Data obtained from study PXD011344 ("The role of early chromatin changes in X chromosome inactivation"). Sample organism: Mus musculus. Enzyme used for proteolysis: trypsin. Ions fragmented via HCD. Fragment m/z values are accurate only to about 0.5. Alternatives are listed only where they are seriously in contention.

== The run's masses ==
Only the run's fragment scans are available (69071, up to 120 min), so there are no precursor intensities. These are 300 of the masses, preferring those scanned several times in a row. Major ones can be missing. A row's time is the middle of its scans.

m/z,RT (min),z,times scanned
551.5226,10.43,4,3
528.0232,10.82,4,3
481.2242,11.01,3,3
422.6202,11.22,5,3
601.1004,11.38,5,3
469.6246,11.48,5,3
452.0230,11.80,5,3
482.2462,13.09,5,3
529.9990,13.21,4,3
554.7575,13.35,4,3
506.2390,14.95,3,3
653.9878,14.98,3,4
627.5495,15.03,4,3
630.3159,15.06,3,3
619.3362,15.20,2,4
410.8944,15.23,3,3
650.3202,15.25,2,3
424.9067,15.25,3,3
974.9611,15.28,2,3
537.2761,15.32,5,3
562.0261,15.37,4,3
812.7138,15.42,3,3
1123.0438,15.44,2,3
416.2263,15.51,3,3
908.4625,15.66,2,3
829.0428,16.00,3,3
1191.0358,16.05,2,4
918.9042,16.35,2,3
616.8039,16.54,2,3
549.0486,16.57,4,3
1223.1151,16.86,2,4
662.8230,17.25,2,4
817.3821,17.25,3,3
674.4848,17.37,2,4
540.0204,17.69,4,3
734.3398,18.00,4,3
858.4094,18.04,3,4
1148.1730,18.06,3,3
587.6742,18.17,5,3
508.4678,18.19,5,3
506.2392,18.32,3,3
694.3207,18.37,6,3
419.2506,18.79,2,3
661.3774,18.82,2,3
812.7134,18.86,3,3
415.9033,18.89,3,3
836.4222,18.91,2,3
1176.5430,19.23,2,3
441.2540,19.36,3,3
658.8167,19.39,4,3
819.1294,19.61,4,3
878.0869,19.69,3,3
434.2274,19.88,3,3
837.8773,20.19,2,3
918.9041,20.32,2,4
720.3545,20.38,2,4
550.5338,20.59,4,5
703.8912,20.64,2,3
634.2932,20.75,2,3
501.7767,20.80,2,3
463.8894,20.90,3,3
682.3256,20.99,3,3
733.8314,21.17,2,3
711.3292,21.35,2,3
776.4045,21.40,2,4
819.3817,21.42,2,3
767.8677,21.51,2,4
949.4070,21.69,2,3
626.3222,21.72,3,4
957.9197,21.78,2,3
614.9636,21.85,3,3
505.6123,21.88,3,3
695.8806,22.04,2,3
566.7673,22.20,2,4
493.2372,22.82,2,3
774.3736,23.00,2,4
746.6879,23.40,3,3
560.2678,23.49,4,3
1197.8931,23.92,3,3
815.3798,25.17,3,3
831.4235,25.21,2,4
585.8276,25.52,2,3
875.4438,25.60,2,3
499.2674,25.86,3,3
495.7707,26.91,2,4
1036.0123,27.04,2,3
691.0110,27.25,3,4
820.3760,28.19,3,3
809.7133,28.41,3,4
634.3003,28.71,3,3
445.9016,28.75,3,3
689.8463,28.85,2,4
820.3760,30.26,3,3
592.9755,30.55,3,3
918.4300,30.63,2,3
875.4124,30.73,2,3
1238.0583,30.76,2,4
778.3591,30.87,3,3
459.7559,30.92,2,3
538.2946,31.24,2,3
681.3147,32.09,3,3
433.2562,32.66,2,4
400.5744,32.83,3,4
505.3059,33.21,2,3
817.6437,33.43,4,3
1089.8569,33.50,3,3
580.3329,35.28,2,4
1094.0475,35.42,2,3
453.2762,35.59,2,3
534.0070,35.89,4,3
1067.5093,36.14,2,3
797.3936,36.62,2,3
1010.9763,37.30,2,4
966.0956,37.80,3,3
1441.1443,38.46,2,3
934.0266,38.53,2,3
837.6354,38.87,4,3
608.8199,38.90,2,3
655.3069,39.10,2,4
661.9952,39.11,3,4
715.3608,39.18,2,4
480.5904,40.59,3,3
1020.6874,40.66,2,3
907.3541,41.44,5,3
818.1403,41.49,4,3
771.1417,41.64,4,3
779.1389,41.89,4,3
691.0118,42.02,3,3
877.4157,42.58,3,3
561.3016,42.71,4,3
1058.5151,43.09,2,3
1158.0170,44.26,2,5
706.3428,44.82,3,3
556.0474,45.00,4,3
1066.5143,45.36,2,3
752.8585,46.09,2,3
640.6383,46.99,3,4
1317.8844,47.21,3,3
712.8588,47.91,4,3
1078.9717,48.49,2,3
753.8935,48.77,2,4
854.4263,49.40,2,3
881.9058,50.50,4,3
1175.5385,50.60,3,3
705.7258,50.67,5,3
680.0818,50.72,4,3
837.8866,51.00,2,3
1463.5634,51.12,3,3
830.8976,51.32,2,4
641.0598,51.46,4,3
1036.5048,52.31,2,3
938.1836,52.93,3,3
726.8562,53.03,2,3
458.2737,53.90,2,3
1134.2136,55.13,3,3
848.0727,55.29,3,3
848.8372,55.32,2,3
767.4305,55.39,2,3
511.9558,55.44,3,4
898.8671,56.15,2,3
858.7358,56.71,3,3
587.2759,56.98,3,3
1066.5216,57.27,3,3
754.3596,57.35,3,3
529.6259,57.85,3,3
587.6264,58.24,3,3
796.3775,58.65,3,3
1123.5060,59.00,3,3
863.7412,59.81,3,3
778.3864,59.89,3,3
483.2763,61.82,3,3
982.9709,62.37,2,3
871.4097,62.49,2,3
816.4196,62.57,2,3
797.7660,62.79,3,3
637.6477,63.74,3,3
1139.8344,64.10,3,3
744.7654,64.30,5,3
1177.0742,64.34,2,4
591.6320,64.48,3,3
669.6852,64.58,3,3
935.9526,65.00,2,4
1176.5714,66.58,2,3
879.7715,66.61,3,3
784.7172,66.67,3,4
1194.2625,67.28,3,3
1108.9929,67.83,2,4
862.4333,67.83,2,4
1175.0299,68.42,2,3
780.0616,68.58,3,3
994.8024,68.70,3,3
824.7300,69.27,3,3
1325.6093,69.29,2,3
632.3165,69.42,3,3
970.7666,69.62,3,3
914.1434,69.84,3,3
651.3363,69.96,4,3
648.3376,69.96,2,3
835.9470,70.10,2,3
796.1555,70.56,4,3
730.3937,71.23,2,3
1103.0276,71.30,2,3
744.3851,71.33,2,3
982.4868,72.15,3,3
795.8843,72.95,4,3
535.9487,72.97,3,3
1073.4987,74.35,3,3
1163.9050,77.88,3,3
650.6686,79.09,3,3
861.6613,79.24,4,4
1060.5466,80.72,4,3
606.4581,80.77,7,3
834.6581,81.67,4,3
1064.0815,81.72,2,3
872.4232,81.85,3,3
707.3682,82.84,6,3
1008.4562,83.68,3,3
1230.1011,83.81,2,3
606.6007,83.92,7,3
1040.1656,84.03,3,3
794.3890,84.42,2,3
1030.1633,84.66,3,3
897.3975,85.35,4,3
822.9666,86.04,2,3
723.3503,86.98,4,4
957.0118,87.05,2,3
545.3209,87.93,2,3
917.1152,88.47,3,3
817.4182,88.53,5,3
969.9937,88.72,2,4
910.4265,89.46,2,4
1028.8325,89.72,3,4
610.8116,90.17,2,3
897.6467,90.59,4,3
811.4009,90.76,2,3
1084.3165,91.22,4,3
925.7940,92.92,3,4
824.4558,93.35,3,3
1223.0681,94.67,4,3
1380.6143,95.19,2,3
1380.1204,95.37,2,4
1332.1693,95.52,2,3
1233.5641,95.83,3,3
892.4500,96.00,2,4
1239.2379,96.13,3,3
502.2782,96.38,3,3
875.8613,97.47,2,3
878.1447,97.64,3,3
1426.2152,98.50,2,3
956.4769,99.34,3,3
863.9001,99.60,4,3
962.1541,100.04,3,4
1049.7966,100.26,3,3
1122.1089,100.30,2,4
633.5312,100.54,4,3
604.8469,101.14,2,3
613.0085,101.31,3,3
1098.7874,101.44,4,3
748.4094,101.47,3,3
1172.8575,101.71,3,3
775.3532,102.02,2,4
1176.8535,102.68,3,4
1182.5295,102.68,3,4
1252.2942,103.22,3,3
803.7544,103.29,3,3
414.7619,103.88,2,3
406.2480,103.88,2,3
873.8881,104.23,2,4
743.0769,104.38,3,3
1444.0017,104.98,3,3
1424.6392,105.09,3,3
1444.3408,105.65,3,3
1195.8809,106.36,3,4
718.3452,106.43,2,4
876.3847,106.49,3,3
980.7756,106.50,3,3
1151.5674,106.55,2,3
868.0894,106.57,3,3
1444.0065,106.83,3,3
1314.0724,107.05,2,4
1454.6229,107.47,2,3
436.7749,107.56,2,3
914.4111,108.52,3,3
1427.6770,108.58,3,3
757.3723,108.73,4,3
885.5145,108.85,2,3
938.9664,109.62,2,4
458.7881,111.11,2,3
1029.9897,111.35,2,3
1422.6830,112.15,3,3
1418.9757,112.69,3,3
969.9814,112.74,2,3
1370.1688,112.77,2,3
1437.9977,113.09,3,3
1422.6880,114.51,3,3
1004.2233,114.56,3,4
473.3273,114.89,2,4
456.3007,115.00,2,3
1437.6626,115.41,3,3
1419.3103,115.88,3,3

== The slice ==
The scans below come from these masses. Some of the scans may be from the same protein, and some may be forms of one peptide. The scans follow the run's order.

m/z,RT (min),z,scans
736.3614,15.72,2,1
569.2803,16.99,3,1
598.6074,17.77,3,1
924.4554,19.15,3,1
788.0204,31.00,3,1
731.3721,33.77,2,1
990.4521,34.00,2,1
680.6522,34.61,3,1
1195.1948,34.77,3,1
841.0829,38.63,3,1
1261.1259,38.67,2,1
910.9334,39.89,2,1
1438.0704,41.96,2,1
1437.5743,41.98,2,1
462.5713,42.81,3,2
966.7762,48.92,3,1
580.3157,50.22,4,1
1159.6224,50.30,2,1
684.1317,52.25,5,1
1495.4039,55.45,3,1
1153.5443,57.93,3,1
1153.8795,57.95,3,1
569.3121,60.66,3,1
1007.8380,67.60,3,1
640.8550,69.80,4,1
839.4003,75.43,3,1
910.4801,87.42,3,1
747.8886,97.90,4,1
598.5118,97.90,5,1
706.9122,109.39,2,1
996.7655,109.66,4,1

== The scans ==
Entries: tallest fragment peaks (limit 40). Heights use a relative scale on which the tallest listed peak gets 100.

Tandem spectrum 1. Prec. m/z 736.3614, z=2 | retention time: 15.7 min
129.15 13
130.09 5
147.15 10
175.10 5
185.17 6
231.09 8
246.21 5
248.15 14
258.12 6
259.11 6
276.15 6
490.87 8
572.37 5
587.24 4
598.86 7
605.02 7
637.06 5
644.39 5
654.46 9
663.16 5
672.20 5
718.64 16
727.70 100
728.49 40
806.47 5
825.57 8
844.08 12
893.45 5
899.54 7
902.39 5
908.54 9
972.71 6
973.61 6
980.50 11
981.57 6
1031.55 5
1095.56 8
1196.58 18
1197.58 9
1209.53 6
Candidates:
* QFTDSSFREQVK (confidence 99%)
Identified fragments: 129.15 -> y1-H2O; 147.15 -> y1; 246.21 -> y2; 248.15 -> a2; 258.12 -> b2-H2O; 276.15 -> b2; 490.87 -> y8²⁺; 598.86 -> y10²⁺; 654.46 -> b11-H2O²⁺; 727.70 -> precursor-H2O²⁺; 806.47 -> y6; 893.45 -> y7; 980.50 -> y8; 981.57 -> y8+i; 1095.56 -> y9; 1196.58 -> y10; 1197.58 -> y10+i; 1209.53 -> b10-NH3

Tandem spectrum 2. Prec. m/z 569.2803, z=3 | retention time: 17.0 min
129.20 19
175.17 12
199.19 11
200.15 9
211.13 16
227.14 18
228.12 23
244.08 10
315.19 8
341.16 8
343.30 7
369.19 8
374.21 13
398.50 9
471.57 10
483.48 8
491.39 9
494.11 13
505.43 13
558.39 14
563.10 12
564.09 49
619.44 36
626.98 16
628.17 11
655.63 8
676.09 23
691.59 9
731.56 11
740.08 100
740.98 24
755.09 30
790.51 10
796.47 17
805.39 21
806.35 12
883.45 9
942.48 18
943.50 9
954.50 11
Candidates:
* VQPEFYHSVQGASTR (confidence 99%)
Identified fragments: 175.17 -> y1; 211.13 -> b2-NH3; 228.12 -> b2; 369.19 -> y10³⁺; 491.39 -> y5; 619.44 -> y6; 626.98 -> y11²⁺; 691.59 -> y12²⁺; 740.08 -> y13²⁺; 805.39 -> y8; 806.35 -> y8+i; 883.45 -> b7-H2O; 942.48 -> y9; 943.50 -> y9+i

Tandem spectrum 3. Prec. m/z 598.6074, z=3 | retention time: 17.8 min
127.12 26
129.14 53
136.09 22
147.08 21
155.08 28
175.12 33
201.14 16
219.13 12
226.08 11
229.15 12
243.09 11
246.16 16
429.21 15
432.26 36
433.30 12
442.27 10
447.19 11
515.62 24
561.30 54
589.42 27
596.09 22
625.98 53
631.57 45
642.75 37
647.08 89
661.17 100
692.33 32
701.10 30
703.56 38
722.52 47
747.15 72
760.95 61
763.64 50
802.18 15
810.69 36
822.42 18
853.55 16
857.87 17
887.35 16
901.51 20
Candidates:
* SSVDARN[Deamidated]GLNSMEGEAR (confidence 90%)
Identified fragments: 147.08 -> a2; 175.12 -> y1 or b2; 229.15 -> y2-NH3; 246.16 -> y2; 432.26 -> y4; 433.30 -> y4+i; 442.27 -> b5-H2O or b9-H2O²⁺; 447.19 -> y8²⁺; 561.30 -> y5; 692.33 -> y6; 703.56 -> y13²⁺; 760.95 -> y14²⁺; 810.69 -> y15²⁺ or b16²⁺; 901.51 -> b9

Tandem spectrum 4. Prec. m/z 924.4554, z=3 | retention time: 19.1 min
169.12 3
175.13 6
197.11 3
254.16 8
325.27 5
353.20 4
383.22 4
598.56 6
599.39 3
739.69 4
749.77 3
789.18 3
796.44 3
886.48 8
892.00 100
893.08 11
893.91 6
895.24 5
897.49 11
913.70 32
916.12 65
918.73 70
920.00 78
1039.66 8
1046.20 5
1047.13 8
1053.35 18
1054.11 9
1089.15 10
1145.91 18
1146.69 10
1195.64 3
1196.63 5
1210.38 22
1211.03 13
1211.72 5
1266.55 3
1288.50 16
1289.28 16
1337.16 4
Candidates:
* VPGVENAEGPAQRAEAPEGQGQGPQAAR (confidence 90%)
Identified fragments: 169.12 -> a2; 175.13 -> y1; 197.11 -> b2; 254.16 -> b3; 325.27 -> a4; 353.20 -> b4; 598.56 -> y12²⁺; 789.18 -> b16²⁺; 796.44 -> b8; 918.73 -> precursor-H2O³⁺; 1053.35 -> y21²⁺; 1145.91 -> y23²⁺; 1195.64 -> y12; 1210.38 -> y24²⁺; 1266.55 -> y13; 1288.50 -> y26²⁺ or b13-NH3

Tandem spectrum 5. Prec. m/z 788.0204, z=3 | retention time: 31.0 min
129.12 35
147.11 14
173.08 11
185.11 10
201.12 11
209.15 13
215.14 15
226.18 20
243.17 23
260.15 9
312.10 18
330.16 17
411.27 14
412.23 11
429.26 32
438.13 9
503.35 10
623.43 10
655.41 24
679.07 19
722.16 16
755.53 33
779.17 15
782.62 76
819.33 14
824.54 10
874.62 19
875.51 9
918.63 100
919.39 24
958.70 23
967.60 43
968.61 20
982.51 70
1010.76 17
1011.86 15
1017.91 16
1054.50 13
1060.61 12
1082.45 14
Candidates:
* NKSVPTVDS[Phospho]GNEDDDSSFKIK (confidence 50%)
* NKSVPTVDSGNEDDDSS[Phospho]FKIK (confidence 30%)
* NKSVPTVDSGNEDDDS[Phospho]SFKIK (confidence 5%)
* NKSVPT[Phospho]VDSGNEDDDSSFKIK (confidence 5%)
Positional isomers that this scan does not fully resolve.
Identified fragments for the leading candidate: 129.12 -> y1-H2O; 147.11 -> y1; 215.14 -> a2 or b4²⁺; 226.18 -> b2-NH3; 243.17 -> b2; 260.15 -> y2; 312.10 -> b3-H2O or y5²⁺; 330.16 -> b3; 411.27 -> b4-H2O; 429.26 -> b4; 755.53 -> precursor-H3PO4³⁺; 824.54 -> y7; 918.63 -> y17-H3PO4²⁺ or y16²⁺; 967.60 -> y17²⁺; 1054.50 -> y9; 1060.61 -> y19²⁺

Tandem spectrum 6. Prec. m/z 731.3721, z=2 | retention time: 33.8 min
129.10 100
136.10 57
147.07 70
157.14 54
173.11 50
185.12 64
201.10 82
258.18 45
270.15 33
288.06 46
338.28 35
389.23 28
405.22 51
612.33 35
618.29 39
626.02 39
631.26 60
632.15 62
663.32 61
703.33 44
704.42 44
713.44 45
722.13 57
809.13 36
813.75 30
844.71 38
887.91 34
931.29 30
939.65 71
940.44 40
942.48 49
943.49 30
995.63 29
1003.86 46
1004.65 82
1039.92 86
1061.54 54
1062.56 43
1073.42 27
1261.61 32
Candidates:
* AESLSDKLNDLEK (confidence 75%)
Identified fragments: 129.10 -> y1-H2O; 147.07 -> y1; 173.11 -> a2; 201.10 -> b2; 270.15 -> b3-H2O; 288.06 -> b3; 389.23 -> y3; 618.29 -> y5; 631.26 -> y11²⁺; 722.13 -> precursor-H2O²⁺; 1061.54 -> y9; 1062.56 -> y9+i; 1073.42 -> b10; 1261.61 -> y11

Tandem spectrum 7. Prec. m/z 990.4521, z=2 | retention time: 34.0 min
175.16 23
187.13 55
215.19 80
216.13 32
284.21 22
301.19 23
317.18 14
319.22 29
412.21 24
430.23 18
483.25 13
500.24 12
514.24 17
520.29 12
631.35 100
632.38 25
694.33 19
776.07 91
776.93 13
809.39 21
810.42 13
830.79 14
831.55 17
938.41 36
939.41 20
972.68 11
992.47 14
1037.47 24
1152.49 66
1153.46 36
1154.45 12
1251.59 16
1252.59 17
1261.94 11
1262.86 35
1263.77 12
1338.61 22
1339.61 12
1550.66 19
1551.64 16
Candidates:
* ITSQPDSVDVEDCASSAQK (confidence 99%)
Identified fragments: 187.13 -> a2; 215.19 -> b2; 284.21 -> b3-H2O; 412.21 -> b4-H2O; 430.23 -> b4; 520.29 -> y5; 694.33 -> y7; 776.07 -> y15²⁺; 809.39 -> y8; 938.41 -> y9; 939.41 -> y9+i; 1037.47 -> y10; 1152.49 -> y11; 1153.46 -> y11+i; 1251.59 -> y12; 1338.61 -> y13; 1339.61 -> y13+i; 1550.66 -> y15; 1551.64 -> y15+i

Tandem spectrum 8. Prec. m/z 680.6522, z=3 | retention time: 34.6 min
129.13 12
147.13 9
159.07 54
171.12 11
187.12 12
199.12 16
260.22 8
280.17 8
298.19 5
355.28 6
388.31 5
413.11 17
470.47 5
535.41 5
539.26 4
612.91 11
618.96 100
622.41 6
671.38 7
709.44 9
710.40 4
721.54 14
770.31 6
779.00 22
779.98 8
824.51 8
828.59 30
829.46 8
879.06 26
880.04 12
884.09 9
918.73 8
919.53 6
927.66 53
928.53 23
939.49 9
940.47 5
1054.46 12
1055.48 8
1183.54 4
Candidates:
* SVPTVDSGNEDDDSSFKIK (confidence 99%)
Identified fragments: 129.13 -> y1-H2O; 147.13 -> y1; 159.07 -> a2; 187.12 -> b2; 260.22 -> y2; 355.28 -> y6²⁺; 388.31 -> y3; 470.47 -> y8²⁺; 535.41 -> y4; 612.91 -> y17-H2O³⁺ or y17-NH3³⁺; 618.96 -> y17³⁺; 622.41 -> y5; 709.44 -> y6; 710.40 -> y6+i; 721.54 -> y13²⁺; 779.00 -> y14²⁺; 824.51 -> y7; 828.59 -> y15²⁺; 879.06 -> y16²⁺; 927.66 -> y17²⁺; 939.49 -> y8; 940.47 -> y8+i; 1054.46 -> y9; 1055.48 -> y9+i; 1183.54 -> y10

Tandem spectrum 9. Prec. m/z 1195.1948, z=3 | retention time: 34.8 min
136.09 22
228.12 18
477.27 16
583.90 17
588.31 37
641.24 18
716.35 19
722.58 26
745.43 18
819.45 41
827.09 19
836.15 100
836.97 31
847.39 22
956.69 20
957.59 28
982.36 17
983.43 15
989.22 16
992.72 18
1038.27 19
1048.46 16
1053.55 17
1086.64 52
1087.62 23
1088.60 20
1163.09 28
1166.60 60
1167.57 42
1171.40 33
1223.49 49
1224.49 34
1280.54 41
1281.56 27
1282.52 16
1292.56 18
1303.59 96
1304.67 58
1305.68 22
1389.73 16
Candidates: no peptide assigned

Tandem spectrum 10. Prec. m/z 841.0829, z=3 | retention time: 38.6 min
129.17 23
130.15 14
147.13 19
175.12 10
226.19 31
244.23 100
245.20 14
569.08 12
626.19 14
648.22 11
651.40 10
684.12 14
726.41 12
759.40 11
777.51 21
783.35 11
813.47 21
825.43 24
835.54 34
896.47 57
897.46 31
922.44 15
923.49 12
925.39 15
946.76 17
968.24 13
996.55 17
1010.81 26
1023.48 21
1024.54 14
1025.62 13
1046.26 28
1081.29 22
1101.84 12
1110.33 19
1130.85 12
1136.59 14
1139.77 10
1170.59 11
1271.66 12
Candidates:
* SSQQASHVAPKETFTYEWTVPK (confidence 99%)
Identified fragments: 129.17 -> y1-H2O; 147.13 -> y1; 175.12 -> b2; 226.19 -> y2-H2O; 244.23 -> y2; 626.19 -> b12²⁺; 726.41 -> b7; 759.40 -> y6; 783.35 -> y20³⁺; 813.47 -> y13²⁺; 825.43 -> b8; 835.54 -> precursor-H2O³⁺; 896.47 -> b9; 897.46 -> b9+i; 922.44 -> y7; 946.76 -> b17²⁺; 1010.81 -> y17²⁺; 1023.48 -> y8; 1024.54 -> y8+i; 1046.26 -> y18²⁺; 1110.33 -> y19²⁺; 1139.77 -> b20²⁺; 1170.59 -> y9; 1271.66 -> y10

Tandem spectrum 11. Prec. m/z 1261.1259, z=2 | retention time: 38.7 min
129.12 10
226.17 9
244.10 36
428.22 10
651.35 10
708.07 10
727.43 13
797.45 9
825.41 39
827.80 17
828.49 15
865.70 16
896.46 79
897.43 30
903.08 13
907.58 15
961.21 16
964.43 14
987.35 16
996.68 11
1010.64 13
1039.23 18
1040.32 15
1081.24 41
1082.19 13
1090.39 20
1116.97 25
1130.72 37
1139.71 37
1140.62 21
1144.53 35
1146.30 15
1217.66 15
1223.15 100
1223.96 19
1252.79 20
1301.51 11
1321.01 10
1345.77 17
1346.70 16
The same neutral mass as scan 10, at another charge and at about the same time. Shared peaks include that scan's b8, b9, b20²⁺, y2 and y17²⁺.
Candidates:
* SSQQASHVAPKETFTYEWTVPK (confidence 90%)
Identified fragments: 129.12 -> y1-H2O; 226.17 -> y2-H2O; 244.10 -> y2; 797.45 -> a8; 825.41 -> b8; 896.46 -> b9; 897.43 -> b9+i; 1010.64 -> y17²⁺; 1081.24 -> b19-H2O²⁺; 1130.72 -> b20-H2O²⁺; 1139.71 -> b20²⁺; 1217.66 -> y21²⁺

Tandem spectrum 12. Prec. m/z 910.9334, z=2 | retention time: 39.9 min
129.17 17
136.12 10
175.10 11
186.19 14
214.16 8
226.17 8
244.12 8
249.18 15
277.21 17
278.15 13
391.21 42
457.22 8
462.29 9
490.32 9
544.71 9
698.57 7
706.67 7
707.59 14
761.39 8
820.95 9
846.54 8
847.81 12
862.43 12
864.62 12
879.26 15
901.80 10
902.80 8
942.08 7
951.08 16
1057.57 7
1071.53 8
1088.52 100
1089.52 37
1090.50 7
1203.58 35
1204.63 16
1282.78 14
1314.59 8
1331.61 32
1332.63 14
Candidates:
* LYNVQDPETQQNLCR (confidence 99%)
Identified fragments: 136.12 -> imm(Y); 175.10 -> y1; 249.18 -> a2; 277.21 -> b2; 278.15 -> y2; 391.21 -> y3 or b3; 462.29 -> a4; 490.32 -> b4; 544.71 -> y9²⁺; 761.39 -> y6; 862.43 -> y7; 901.80 -> precursor-H2O²⁺; 1071.53 -> y9-NH3; 1088.52 -> y9; 1089.52 -> y9+i; 1203.58 -> y10; 1204.63 -> y10+i; 1314.59 -> y11-NH3; 1331.61 -> y11; 1332.63 -> y11+i

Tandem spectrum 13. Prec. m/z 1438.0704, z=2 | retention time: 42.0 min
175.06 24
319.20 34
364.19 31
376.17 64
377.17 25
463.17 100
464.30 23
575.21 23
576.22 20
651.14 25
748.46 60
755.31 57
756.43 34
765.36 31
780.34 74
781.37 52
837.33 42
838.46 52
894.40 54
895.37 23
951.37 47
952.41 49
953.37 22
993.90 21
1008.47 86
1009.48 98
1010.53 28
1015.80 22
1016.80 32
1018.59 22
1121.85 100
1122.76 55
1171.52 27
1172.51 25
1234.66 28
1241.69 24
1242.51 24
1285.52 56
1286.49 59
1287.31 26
Candidates:
* GGGGYGGSGDGYN[Deamidated]GFGNDGGYGGGGPGYSGGSR (confidence 55%)
* GGGGYGGSGDGYNGFGNDGGYGGGGPGYSGGSR as its M+1 isotope (confidence 20%)
* GGGGYGGSGDGYNGFGN[Deamidated]DGGYGGGGPGYSGGSR (confidence 5%)
Identified fragments for the leading candidate: 175.06 -> y1; 319.20 -> y3; 376.17 -> y4; 463.17 -> y5; 464.30 -> y5+i; 575.21 -> b8-H2O; 765.36 -> b10; 780.34 -> y8; 837.33 -> y9; 894.40 -> y10; 895.37 -> y10+i; 951.37 -> y11; 1008.47 -> y12; 1018.59 -> y22-H2O²⁺; 1171.52 -> y13; 1172.51 -> y13+i; 1285.52 -> y15; 1286.49 -> b15-H2O; 1287.31 -> b15-H2O+i

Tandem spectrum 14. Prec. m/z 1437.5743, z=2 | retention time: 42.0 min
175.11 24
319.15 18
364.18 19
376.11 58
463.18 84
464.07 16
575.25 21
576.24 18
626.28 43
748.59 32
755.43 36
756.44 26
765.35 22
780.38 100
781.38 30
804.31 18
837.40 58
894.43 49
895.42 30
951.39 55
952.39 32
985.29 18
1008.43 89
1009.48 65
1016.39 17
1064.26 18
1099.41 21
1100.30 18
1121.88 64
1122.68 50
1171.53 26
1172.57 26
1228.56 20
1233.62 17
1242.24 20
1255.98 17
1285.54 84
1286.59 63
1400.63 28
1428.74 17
Candidates:
* GGGGYGGSGDGYNGFGNDGGYGGGGPGYSGGSR (confidence 99%)
Identified fragments: 175.11 -> y1; 319.15 -> y3; 364.18 -> a5; 376.11 -> y4; 463.18 -> y5; 464.07 -> y5+i; 575.25 -> b8-H2O; 626.28 -> y6; 765.35 -> b10; 780.38 -> y8; 781.38 -> y8+i; 804.31 -> b11-H2O; 837.40 -> y9; 894.43 -> y10; 895.42 -> y10+i; 951.39 -> y11; 952.39 -> y11+i; 985.29 -> b12; 1008.43 -> y12; 1009.48 -> y12+i; 1099.41 -> b13; 1100.30 -> b13+i; 1171.53 -> y13; 1228.56 -> y14; 1242.24 -> y28²⁺; 1285.54 -> y15; 1286.59 -> y15+i; 1400.63 -> y16; 1428.74 -> precursor-H2O²⁺

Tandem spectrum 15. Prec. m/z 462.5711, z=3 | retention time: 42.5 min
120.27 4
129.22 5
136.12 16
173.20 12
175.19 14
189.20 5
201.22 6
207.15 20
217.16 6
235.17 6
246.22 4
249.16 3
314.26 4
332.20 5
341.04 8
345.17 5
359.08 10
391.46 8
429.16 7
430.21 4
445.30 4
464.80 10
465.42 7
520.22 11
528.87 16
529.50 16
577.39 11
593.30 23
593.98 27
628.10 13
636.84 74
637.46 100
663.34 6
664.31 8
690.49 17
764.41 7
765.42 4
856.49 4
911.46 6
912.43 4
Candidates:
* ISEQFSAMFR[Methyl]R (confidence 95%)
* ISEQFSAMFRR[Methyl] (confidence 5%)
Positional isomers that this scan does not fully resolve.
Identified fragments for the leading candidate: 120.27 -> imm(F); 173.20 -> a2 or y2²⁺; 175.19 -> y1; 201.22 -> b2; 345.17 -> y2; 391.46 -> y6²⁺; 464.80 -> y7²⁺; 520.22 -> y8-NH3²⁺ or y8-H2O²⁺; 528.87 -> y8²⁺; 593.30 -> y9²⁺; 636.84 -> y10²⁺; 764.41 -> y6-NH3; 765.42 -> y6-NH3+i; 911.46 -> y7-NH3; 912.43 -> y7-NH3+i

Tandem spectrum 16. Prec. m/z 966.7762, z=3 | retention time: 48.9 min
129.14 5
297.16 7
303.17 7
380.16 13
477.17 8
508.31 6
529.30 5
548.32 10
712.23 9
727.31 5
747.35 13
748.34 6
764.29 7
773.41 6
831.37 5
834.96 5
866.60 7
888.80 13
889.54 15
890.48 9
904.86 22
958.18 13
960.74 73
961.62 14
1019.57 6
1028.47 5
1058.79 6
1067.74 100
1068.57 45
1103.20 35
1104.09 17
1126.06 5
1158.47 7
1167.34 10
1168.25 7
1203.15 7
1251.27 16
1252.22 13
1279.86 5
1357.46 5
Candidates:
* QGPGGPAQAPPYPGMNRTDDMMVPEQR as its M+1 isotope (confidence 65%)
* QGPGGPAQAPPYPGMN[Deamidated]RTDDMMVPEQR (confidence 10%)
The 1 Da shift has two readings: isotope or deamidation.
Identified fragments for the leading candidate: 303.17 -> y2; 380.16 -> b5-NH3 or y6²⁺; 477.17 -> b6-NH3; 529.30 -> y4; 548.32 -> b7-NH3; 712.23 -> y18³⁺; 747.35 -> b9-NH3; 748.34 -> b9-NH3+i; 764.29 -> b9; 831.37 -> y14-H2O²⁺; 888.80 -> y15²⁺; 889.54 -> b18²⁺; 904.86 -> y25³⁺; 958.18 -> b11; 960.74 -> precursor-H2O³⁺; 1067.74 -> y18²⁺; 1103.20 -> y19²⁺; 1167.34 -> y20²⁺; 1251.27 -> y22²⁺; 1279.86 -> y23²⁺

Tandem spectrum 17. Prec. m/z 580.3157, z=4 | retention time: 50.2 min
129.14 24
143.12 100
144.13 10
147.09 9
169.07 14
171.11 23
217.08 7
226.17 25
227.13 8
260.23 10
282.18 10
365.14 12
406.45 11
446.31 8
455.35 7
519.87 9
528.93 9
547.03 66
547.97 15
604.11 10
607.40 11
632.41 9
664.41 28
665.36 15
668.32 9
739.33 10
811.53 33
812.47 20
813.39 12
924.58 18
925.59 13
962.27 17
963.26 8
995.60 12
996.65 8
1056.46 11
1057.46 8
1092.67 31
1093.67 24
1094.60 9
Candidates:
* GIPKPESEATSEPALFGPHILK (confidence 99%)
Identified fragments: 129.14 -> y1-H2O; 143.12 -> a2; 147.09 -> y1; 171.11 -> b2; 260.23 -> y2; 406.45 -> y7²⁺; 446.31 -> b9-H2O²⁺; 455.35 -> b9²⁺; 547.03 -> y10²⁺; 607.40 -> y5; 664.41 -> y6; 665.36 -> y6+i; 811.53 -> y7; 812.47 -> y7+i; 924.58 -> y8; 925.59 -> y8+i; 962.27 -> y18²⁺; 995.60 -> y9; 996.65 -> y9+i; 1092.67 -> y10; 1093.67 -> y10+i

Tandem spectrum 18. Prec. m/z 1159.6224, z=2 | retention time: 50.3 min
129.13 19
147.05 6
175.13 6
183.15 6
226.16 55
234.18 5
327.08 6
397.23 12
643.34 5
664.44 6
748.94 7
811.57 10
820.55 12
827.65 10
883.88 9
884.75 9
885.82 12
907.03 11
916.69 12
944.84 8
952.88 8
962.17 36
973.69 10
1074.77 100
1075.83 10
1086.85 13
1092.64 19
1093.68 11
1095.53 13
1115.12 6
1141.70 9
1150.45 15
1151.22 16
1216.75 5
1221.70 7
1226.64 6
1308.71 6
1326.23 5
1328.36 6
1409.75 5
The same neutral mass as scan 17, at another charge and at about the same time. The peaks in common include that scan's y1, y6, y7, y10 and y18²⁺.
Candidates:
* GIPKPESEATSEPALFGPHILK (confidence 90%)
Identified fragments: 129.13 -> y1-H2O; 147.05 -> y1; 664.44 -> y6; 811.57 -> y7; 820.55 -> b8-H2O; 962.17 -> y18²⁺; 973.69 -> b19²⁺; 1074.77 -> y20²⁺ or y10-H2O; 1086.85 -> b21²⁺; 1092.64 -> y10; 1093.68 -> y10+i; 1150.45 -> precursor-H2O²⁺; 1221.70 -> y11; 1226.64 -> b12; 1308.71 -> y12; 1409.75 -> y13

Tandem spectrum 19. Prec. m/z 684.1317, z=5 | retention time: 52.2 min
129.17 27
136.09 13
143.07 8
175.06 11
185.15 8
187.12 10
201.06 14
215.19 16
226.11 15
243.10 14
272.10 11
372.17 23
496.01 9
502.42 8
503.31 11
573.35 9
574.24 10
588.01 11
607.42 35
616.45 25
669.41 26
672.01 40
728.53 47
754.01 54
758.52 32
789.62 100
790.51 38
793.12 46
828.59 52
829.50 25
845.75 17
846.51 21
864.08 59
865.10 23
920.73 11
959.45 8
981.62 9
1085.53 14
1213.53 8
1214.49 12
Candidates:
* NKSEDSTKDDTDLGALAAEIEGAGAAKEQEPQK (confidence 90%)
Identified fragments: 129.17 -> y1-H2O or y2-H2O²⁺; 215.19 -> a2; 226.11 -> b2-NH3; 243.10 -> b2; 372.17 -> y3; 503.31 -> b9²⁺; 574.24 -> b5; 588.01 -> b17³⁺; 607.42 -> y12²⁺; 672.01 -> y13²⁺; 728.53 -> y14²⁺; 754.01 -> b14²⁺; 758.52 -> y6; 789.62 -> b15²⁺; 793.12 -> y15²⁺; 828.59 -> y16²⁺; 845.75 -> b16²⁺; 864.08 -> y17²⁺; 920.73 -> y18²⁺; 981.62 -> b19²⁺; 1085.53 -> y10; 1213.53 -> y12

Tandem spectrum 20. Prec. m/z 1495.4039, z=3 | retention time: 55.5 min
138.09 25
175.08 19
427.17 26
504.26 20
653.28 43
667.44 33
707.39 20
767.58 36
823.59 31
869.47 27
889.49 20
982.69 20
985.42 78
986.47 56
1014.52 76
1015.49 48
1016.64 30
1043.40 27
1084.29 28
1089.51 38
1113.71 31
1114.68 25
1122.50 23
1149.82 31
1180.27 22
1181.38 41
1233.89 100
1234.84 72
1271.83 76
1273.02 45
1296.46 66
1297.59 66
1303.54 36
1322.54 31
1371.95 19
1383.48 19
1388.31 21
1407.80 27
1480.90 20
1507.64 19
Candidates: not identified

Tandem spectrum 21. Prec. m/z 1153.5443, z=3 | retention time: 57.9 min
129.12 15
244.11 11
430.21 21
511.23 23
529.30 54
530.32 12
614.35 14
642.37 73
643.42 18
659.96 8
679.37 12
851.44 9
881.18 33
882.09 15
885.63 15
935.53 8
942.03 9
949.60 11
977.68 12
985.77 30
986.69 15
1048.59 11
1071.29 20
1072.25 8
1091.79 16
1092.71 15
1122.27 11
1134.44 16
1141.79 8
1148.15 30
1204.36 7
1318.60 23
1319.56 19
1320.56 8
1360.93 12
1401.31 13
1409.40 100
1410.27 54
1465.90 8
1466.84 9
Candidates:
* ADDKVLPGQQYVYVLHANEPSPGEGDSNCVTR (confidence 90%)
Identified fragments: 430.21 -> b4; 511.23 -> b5-H2O; 529.30 -> b5; 530.32 -> b5+i; 614.35 -> a6; 642.37 -> b6; 643.42 -> b6+i; 659.96 -> y13²⁺; 679.37 -> y6; 851.44 -> y8; 885.63 -> y17²⁺; 942.03 -> y18²⁺; 949.60 -> b17²⁺; 977.68 -> y27³⁺; 1071.29 -> b19²⁺; 1091.79 -> y30³⁺; 1134.44 -> y11; 1204.36 -> y22²⁺; 1318.60 -> y13; 1319.56 -> y13+i; 1360.93 -> y25²⁺; 1409.40 -> y26²⁺; 1465.90 -> y27²⁺

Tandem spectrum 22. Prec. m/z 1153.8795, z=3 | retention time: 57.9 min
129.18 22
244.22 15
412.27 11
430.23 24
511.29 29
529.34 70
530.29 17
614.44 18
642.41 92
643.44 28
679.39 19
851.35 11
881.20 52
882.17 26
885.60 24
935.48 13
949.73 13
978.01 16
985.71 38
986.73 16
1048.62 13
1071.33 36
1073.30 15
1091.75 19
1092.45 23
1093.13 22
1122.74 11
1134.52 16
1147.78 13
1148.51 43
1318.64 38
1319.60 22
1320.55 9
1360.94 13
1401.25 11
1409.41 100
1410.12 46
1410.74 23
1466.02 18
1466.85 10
Candidates:
* ADDKVLPGQQYVYVLHANEPSPGEGDSNCVTR as its M+1 isotope (confidence 30%)
* ADDKVLPGQ[Deamidated]QYVYVLHANEPSPGEGDSNCVTR (confidence 20%)
* ADDKVLPGQQ[Deamidated]YVYVLHANEPSPGEGDSNCVTR (confidence 20%)
* ADDKVLPGQQYVYVLHAN[Deamidated]EPSPGEGDSNCVTR (confidence 15%)
Identified fragments for the leading candidate: 412.27 -> b4-H2O; 430.23 -> b4; 511.29 -> b5-H2O; 529.34 -> b5; 530.29 -> b5+i; 614.44 -> a6; 642.41 -> b6; 643.44 -> b6+i; 679.39 -> y6; 851.35 -> y8; 885.60 -> y17²⁺; 949.73 -> b17²⁺; 1071.33 -> b19²⁺; 1073.30 -> y20²⁺; 1091.75 -> y30³⁺; 1122.74 -> y21²⁺; 1134.52 -> y11; 1147.78 -> precursor-H2O³⁺; 1318.64 -> y13; 1319.60 -> y13+i; 1360.94 -> y25²⁺; 1409.41 -> y26²⁺; 1466.02 -> y27²⁺

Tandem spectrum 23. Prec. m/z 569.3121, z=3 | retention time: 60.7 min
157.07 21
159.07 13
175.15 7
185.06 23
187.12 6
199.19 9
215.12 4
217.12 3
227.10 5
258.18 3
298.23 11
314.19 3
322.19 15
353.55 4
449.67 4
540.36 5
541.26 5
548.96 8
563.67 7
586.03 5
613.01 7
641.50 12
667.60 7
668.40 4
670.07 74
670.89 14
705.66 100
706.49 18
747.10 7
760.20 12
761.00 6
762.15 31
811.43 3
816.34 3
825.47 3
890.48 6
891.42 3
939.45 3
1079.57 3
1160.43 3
Candidates: no reliable match

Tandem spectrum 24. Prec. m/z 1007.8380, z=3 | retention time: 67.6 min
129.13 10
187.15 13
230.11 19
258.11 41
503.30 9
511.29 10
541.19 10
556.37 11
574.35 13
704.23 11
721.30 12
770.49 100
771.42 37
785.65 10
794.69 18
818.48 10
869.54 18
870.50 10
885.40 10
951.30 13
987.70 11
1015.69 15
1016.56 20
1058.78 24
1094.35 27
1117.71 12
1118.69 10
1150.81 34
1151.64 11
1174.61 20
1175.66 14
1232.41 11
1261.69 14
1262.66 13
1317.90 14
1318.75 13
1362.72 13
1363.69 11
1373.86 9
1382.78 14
Candidates:
* AWEGNYLASKPDTPQTSGTFVPVANELK as its M+1 isotope (confidence 80%)
* AWEGNYLASKPDTPQ[Deamidated]TSGTFVPVANELK (confidence 10%)
The 1 Da shift has two readings: isotope or deamidation.
Identified fragments for the leading candidate: 129.13 -> y1-H2O; 230.11 -> a2; 258.11 -> b2; 503.30 -> y4; 541.19 -> b5-NH3; 556.37 -> y5-H2O; 574.35 -> y5; 704.23 -> b6-NH3; 721.30 -> b6; 770.49 -> y7; 771.42 -> y7+i; 785.65 -> y15-H2O²⁺; 794.69 -> y15²⁺; 869.54 -> y8; 870.50 -> y8+i; 951.30 -> y18²⁺; 1016.56 -> y9; 1058.78 -> y20²⁺; 1094.35 -> y21²⁺; 1117.71 -> y10; 1118.69 -> y10+i; 1150.81 -> y22²⁺; 1174.61 -> y11; 1175.66 -> y11+i; 1232.41 -> y23²⁺; 1261.69 -> y12; 1262.66 -> y12+i; 1317.90 -> y25²⁺; 1362.72 -> y13; 1363.69 -> y13+i

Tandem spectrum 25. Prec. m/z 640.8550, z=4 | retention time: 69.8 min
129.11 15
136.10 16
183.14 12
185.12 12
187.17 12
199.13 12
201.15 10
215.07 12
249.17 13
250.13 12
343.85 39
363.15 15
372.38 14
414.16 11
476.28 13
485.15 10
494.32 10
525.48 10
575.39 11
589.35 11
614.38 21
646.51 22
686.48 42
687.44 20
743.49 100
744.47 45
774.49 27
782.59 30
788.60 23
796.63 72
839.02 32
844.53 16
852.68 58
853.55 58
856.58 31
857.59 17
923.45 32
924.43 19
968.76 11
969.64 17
Candidates:
* IYHSHVDAPKDIASGLIGPLILCK (confidence 99%)
Identified fragments: 129.11 -> y1-H2O; 136.10 -> imm(Y); 249.17 -> a2; 250.13 -> y2; 343.85 -> y6²⁺; 363.15 -> y3; 372.38 -> y7²⁺; 414.16 -> b3; 476.28 -> y4; 589.35 -> y5; 686.48 -> y6; 687.44 -> y6+i; 743.49 -> y7; 744.47 -> y7+i; 796.63 -> b15²⁺; 852.68 -> b16²⁺; 856.58 -> y8; 857.59 -> y8+i; 923.45 -> b8; 924.43 -> b8+i; 969.64 -> y9

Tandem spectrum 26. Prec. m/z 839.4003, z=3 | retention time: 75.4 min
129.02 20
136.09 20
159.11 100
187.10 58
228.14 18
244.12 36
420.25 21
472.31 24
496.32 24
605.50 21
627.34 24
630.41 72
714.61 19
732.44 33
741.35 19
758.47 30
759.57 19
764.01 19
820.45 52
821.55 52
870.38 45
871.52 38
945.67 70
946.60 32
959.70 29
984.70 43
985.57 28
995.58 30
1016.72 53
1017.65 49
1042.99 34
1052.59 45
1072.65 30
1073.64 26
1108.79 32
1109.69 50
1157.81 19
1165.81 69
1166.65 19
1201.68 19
Candidates:
* SVLNNVIFCHQEDSNWPLSEGK (confidence 90%)
Identified fragments: 129.02 -> y1-H2O; 159.11 -> imm(W); 187.10 -> b2; 420.25 -> y4; 627.34 -> b6; 630.41 -> y6; 741.35 -> b13-H2O²⁺; 764.01 -> y13²⁺; 945.67 -> y16²⁺; 1108.79 -> y19²⁺; 1165.81 -> y20²⁺

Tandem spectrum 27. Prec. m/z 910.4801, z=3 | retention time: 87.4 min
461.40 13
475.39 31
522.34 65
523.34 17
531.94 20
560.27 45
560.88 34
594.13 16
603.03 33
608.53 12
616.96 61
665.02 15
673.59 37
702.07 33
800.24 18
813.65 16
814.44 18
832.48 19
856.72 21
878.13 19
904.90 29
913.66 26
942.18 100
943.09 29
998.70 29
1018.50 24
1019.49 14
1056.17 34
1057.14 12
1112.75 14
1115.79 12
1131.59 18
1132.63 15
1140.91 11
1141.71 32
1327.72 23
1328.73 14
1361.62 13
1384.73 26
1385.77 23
Candidates:
* QRGPDEEHLGILGPVIWAEVGDTIK (confidence 90%)
Identified fragments: 475.39 -> b8²⁺; 531.94 -> b9²⁺; 560.27 -> b10²⁺; 616.96 -> b11²⁺; 673.59 -> b12²⁺; 702.07 -> b13²⁺; 800.24 -> b15²⁺; 814.44 -> y8-H2O; 832.48 -> y8; 856.72 -> b16²⁺; 1018.50 -> y9; 1019.49 -> y9+i; 1131.59 -> y10; 1132.63 -> y10+i; 1327.72 -> y12; 1328.73 -> y12+i; 1384.73 -> y13; 1385.77 -> y13+i

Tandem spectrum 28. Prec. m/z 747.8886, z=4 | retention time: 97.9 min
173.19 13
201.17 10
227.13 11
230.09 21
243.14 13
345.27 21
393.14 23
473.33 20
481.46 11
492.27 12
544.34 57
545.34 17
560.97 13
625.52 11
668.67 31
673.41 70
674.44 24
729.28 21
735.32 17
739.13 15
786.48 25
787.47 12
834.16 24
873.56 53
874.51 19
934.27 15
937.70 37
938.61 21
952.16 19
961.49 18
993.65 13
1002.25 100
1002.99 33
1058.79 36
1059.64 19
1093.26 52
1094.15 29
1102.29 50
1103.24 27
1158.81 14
Candidates:
* KKQDFDENDILRELEELSLEAQGIR (confidence 90%)
Identified fragments: 173.19 -> y3²⁺; 345.27 -> y3; 473.33 -> y4; 544.34 -> y5; 545.34 -> y5+i; 560.97 -> b9²⁺; 625.52 -> b15³⁺; 668.67 -> b16³⁺; 673.41 -> y6; 674.44 -> y6+i; 786.48 -> y7; 787.47 -> y7+i; 873.56 -> y8; 874.51 -> y8+i; 937.70 -> b15²⁺; 1002.25 -> b16²⁺; 1058.79 -> b17²⁺; 1093.26 -> b18-H2O²⁺; 1102.29 -> b18²⁺; 1158.81 -> b19²⁺

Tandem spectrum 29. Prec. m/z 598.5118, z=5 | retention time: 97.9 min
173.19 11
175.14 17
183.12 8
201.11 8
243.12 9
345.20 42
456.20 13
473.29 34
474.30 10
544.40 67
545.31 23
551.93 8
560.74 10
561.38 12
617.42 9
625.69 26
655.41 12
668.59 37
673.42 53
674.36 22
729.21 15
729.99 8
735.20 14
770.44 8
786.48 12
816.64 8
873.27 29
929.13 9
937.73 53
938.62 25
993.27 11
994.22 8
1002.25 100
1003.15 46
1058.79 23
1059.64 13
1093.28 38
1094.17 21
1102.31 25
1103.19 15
The same neutral mass as scan 28, at another charge and at about the same time. Shared peaks include that scan's b17²⁺, b18²⁺, y3, y3²⁺, y4, y5, y6 and y7.
Candidates:
* KKQDFDENDILRELEELSLEAQGIR (confidence 99%)
Identified fragments: 173.19 -> y3²⁺; 175.14 -> y1; 345.20 -> y3; 456.20 -> y4-NH3; 473.29 -> y4; 474.30 -> y4+i; 544.40 -> y5; 545.31 -> y5+i; 551.93 -> b9-H2O²⁺; 560.74 -> b9²⁺; 617.42 -> b10²⁺; 625.69 -> b15³⁺; 655.41 -> y6-H2O; 668.59 -> b16³⁺; 673.42 -> y6; 674.36 -> y6+i; 786.48 -> y7; 816.64 -> b13²⁺; 873.27 -> b14²⁺; 937.73 -> b15²⁺; 1002.25 -> b16²⁺; 1058.79 -> b17²⁺; 1093.28 -> b18-H2O²⁺; 1102.31 -> b18²⁺

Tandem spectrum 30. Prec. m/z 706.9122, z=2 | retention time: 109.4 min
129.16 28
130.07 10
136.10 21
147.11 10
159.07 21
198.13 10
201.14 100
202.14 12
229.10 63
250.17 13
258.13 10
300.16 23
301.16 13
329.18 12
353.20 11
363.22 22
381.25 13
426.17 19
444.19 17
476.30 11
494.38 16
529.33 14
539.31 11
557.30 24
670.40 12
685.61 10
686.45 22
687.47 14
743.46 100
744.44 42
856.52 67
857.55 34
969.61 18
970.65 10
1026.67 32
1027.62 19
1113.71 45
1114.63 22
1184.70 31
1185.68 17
Against scan 25, this peptide measures about 1147.58 Da lighter. Shared peaks include that scan's y2, y3, y4, y6, y7, y8 and y9.
Candidates:
* DIASGLIGPLILCK (confidence 99%)
Identified fragments: 129.16 -> y1-H2O; 147.11 -> y1; 201.14 -> a2; 229.10 -> b2; 250.17 -> y2; 300.16 -> b3; 363.22 -> y3; 426.17 -> b5-H2O; 444.19 -> b5; 476.30 -> y4; 529.33 -> a6; 539.31 -> b6-H2O; 557.30 -> b6; 670.40 -> b7; 686.45 -> y6; 743.46 -> y7; 744.44 -> y7+i; 856.52 -> y8; 857.55 -> y8+i; 969.61 -> y9; 970.65 -> y9+i; 1026.67 -> y10; 1027.62 -> y10+i; 1113.71 -> y11; 1114.63 -> y11+i; 1184.70 -> y12; 1185.68 -> y12+i

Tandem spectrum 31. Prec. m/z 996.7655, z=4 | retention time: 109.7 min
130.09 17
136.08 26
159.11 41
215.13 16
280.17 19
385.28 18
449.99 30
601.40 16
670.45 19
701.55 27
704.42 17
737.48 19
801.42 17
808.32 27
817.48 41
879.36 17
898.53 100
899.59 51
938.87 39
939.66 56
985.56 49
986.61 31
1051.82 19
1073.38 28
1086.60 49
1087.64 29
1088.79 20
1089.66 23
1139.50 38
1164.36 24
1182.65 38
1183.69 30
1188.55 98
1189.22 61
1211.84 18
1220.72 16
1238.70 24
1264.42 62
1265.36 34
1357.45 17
Candidates:
* KGGVTSAPQNGFWAVSLWYGKEYWALTSPMTALPLR as its M+1 isotope (confidence 85%)
Identified fragments: 136.08 -> imm(Y); 159.11 -> imm(W); 215.13 -> a3; 385.28 -> y3; 449.99 -> y8²⁺; 601.40 -> b7; 670.45 -> y6; 701.55 -> b14²⁺; 801.42 -> y7; 808.32 -> b9-H2O; 879.36 -> y23-H2O³⁺; 898.53 -> y8; 899.59 -> y8+i; 938.87 -> y16²⁺; 985.56 -> y9; 986.61 -> y9+i; 1086.60 -> y10; 1087.64 -> y10+i; 1182.65 -> b22²⁺; 1264.42 -> b23²⁺; 1357.45 -> b24²⁺

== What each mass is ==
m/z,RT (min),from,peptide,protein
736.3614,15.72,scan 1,QFTDSSFREQVK,Cp
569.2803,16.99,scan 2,VQPEFYHSVQGASTR,Dst
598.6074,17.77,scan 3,SSVDARN[Deamidated]GLNSMEGEAR,Kctd3
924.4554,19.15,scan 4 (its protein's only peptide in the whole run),VPGVENAEGPAQRAEAPEGQGQGPQAAR,Ppp1r12c (rests on one peptide)
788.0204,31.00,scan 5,NKSVPTVDS[Phospho]GNEDDDSSFKIK (site uncertain),Eif5b
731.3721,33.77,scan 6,AESLSDKLNDLEK (uncertain),"Cit, if the peptide is right"
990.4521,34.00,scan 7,ITSQPDSVDVEDCASSAQK,Cep72
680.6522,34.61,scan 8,SVPTVDSGNEDDDSSFKIK,Eif5b
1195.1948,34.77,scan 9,unknown,-
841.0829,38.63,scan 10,SSQQASHVAPKETFTYEWTVPK,a variant or close relative of Cp
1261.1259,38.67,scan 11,SSQQASHVAPKETFTYEWTVPK,a variant or close relative of Cp
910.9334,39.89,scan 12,LYNVQDPETQQNLCR,Apobec3
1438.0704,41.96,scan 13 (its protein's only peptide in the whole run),GGGGYGGSGDGYN[Deamidated]GFGNDGGYGGGGPGYSGGSR (modification uncertain),HnRNP A1 (P70370) (rests on one peptide)
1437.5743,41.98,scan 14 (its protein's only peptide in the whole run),GGGGYGGSGDGYNGFGNDGGYGGGGPGYSGGSR,HnRNP A1 (P70370) (rests on one peptide)
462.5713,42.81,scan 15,ISEQFSAMFR[Methyl]R (site uncertain),Tubb6
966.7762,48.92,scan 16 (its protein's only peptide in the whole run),QGPGGPAQAPPYPGMNRTDDMMVPEQR as its M+1 isotope (uncertain),"Arid1b, if the peptide is right (rests on one peptide)"
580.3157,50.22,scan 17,GIPKPESEATSEPALFGPHILK,Mtfr1
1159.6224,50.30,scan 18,GIPKPESEATSEPALFGPHILK,Mtfr1
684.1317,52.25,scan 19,NKSEDSTKDDTDLGALAAEIEGAGAAKEQEPQK,Eif5b
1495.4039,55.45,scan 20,unknown,-
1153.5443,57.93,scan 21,ADDKVLPGQQYVYVLHANEPSPGEGDSNCVTR,Cp
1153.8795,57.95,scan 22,ADDKVLPGQQYVYVLHANEPSPGEGDSNCVTR as its M+1 isotope (modification uncertain),Cp
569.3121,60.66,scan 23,unknown,-
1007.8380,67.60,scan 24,AWEGNYLASKPDTPQTSGTFVPVANELK as its M+1 isotope (uncertain),Myo1d
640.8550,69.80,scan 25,IYHSHVDAPKDIASGLIGPLILCK,Cp
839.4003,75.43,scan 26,SVLNNVIFCHQEDSNWPLSEGK,Rad50
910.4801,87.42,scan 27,QRGPDEEHLGILGPVIWAEVGDTIK,Cp
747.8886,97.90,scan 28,KKQDFDENDILRELEELSLEAQGIR,Eif5b
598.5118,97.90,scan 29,KKQDFDENDILRELEELSLEAQGIR,Eif5b
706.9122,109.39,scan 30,DIASGLIGPLILCK,Cp
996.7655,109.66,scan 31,KGGVTSAPQNGFWAVSLWYGKEYWALTSPMTALPLR as its M+1 isotope,Trim27

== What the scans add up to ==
- Scans 1, 10, 11, 21, 22, 25, 27 and 30: 6 peptides of Ceruloplasmin (Cp, Q61147) or of its close relatives.
- Scans 5, 8, 19, 28 and 29: 4 peptides of Eukaryotic translation initiation factor 5B (Eif5b, Q05D44). These scans cover residues 7-39, 49-73 and 207-227 of its 1216 residues.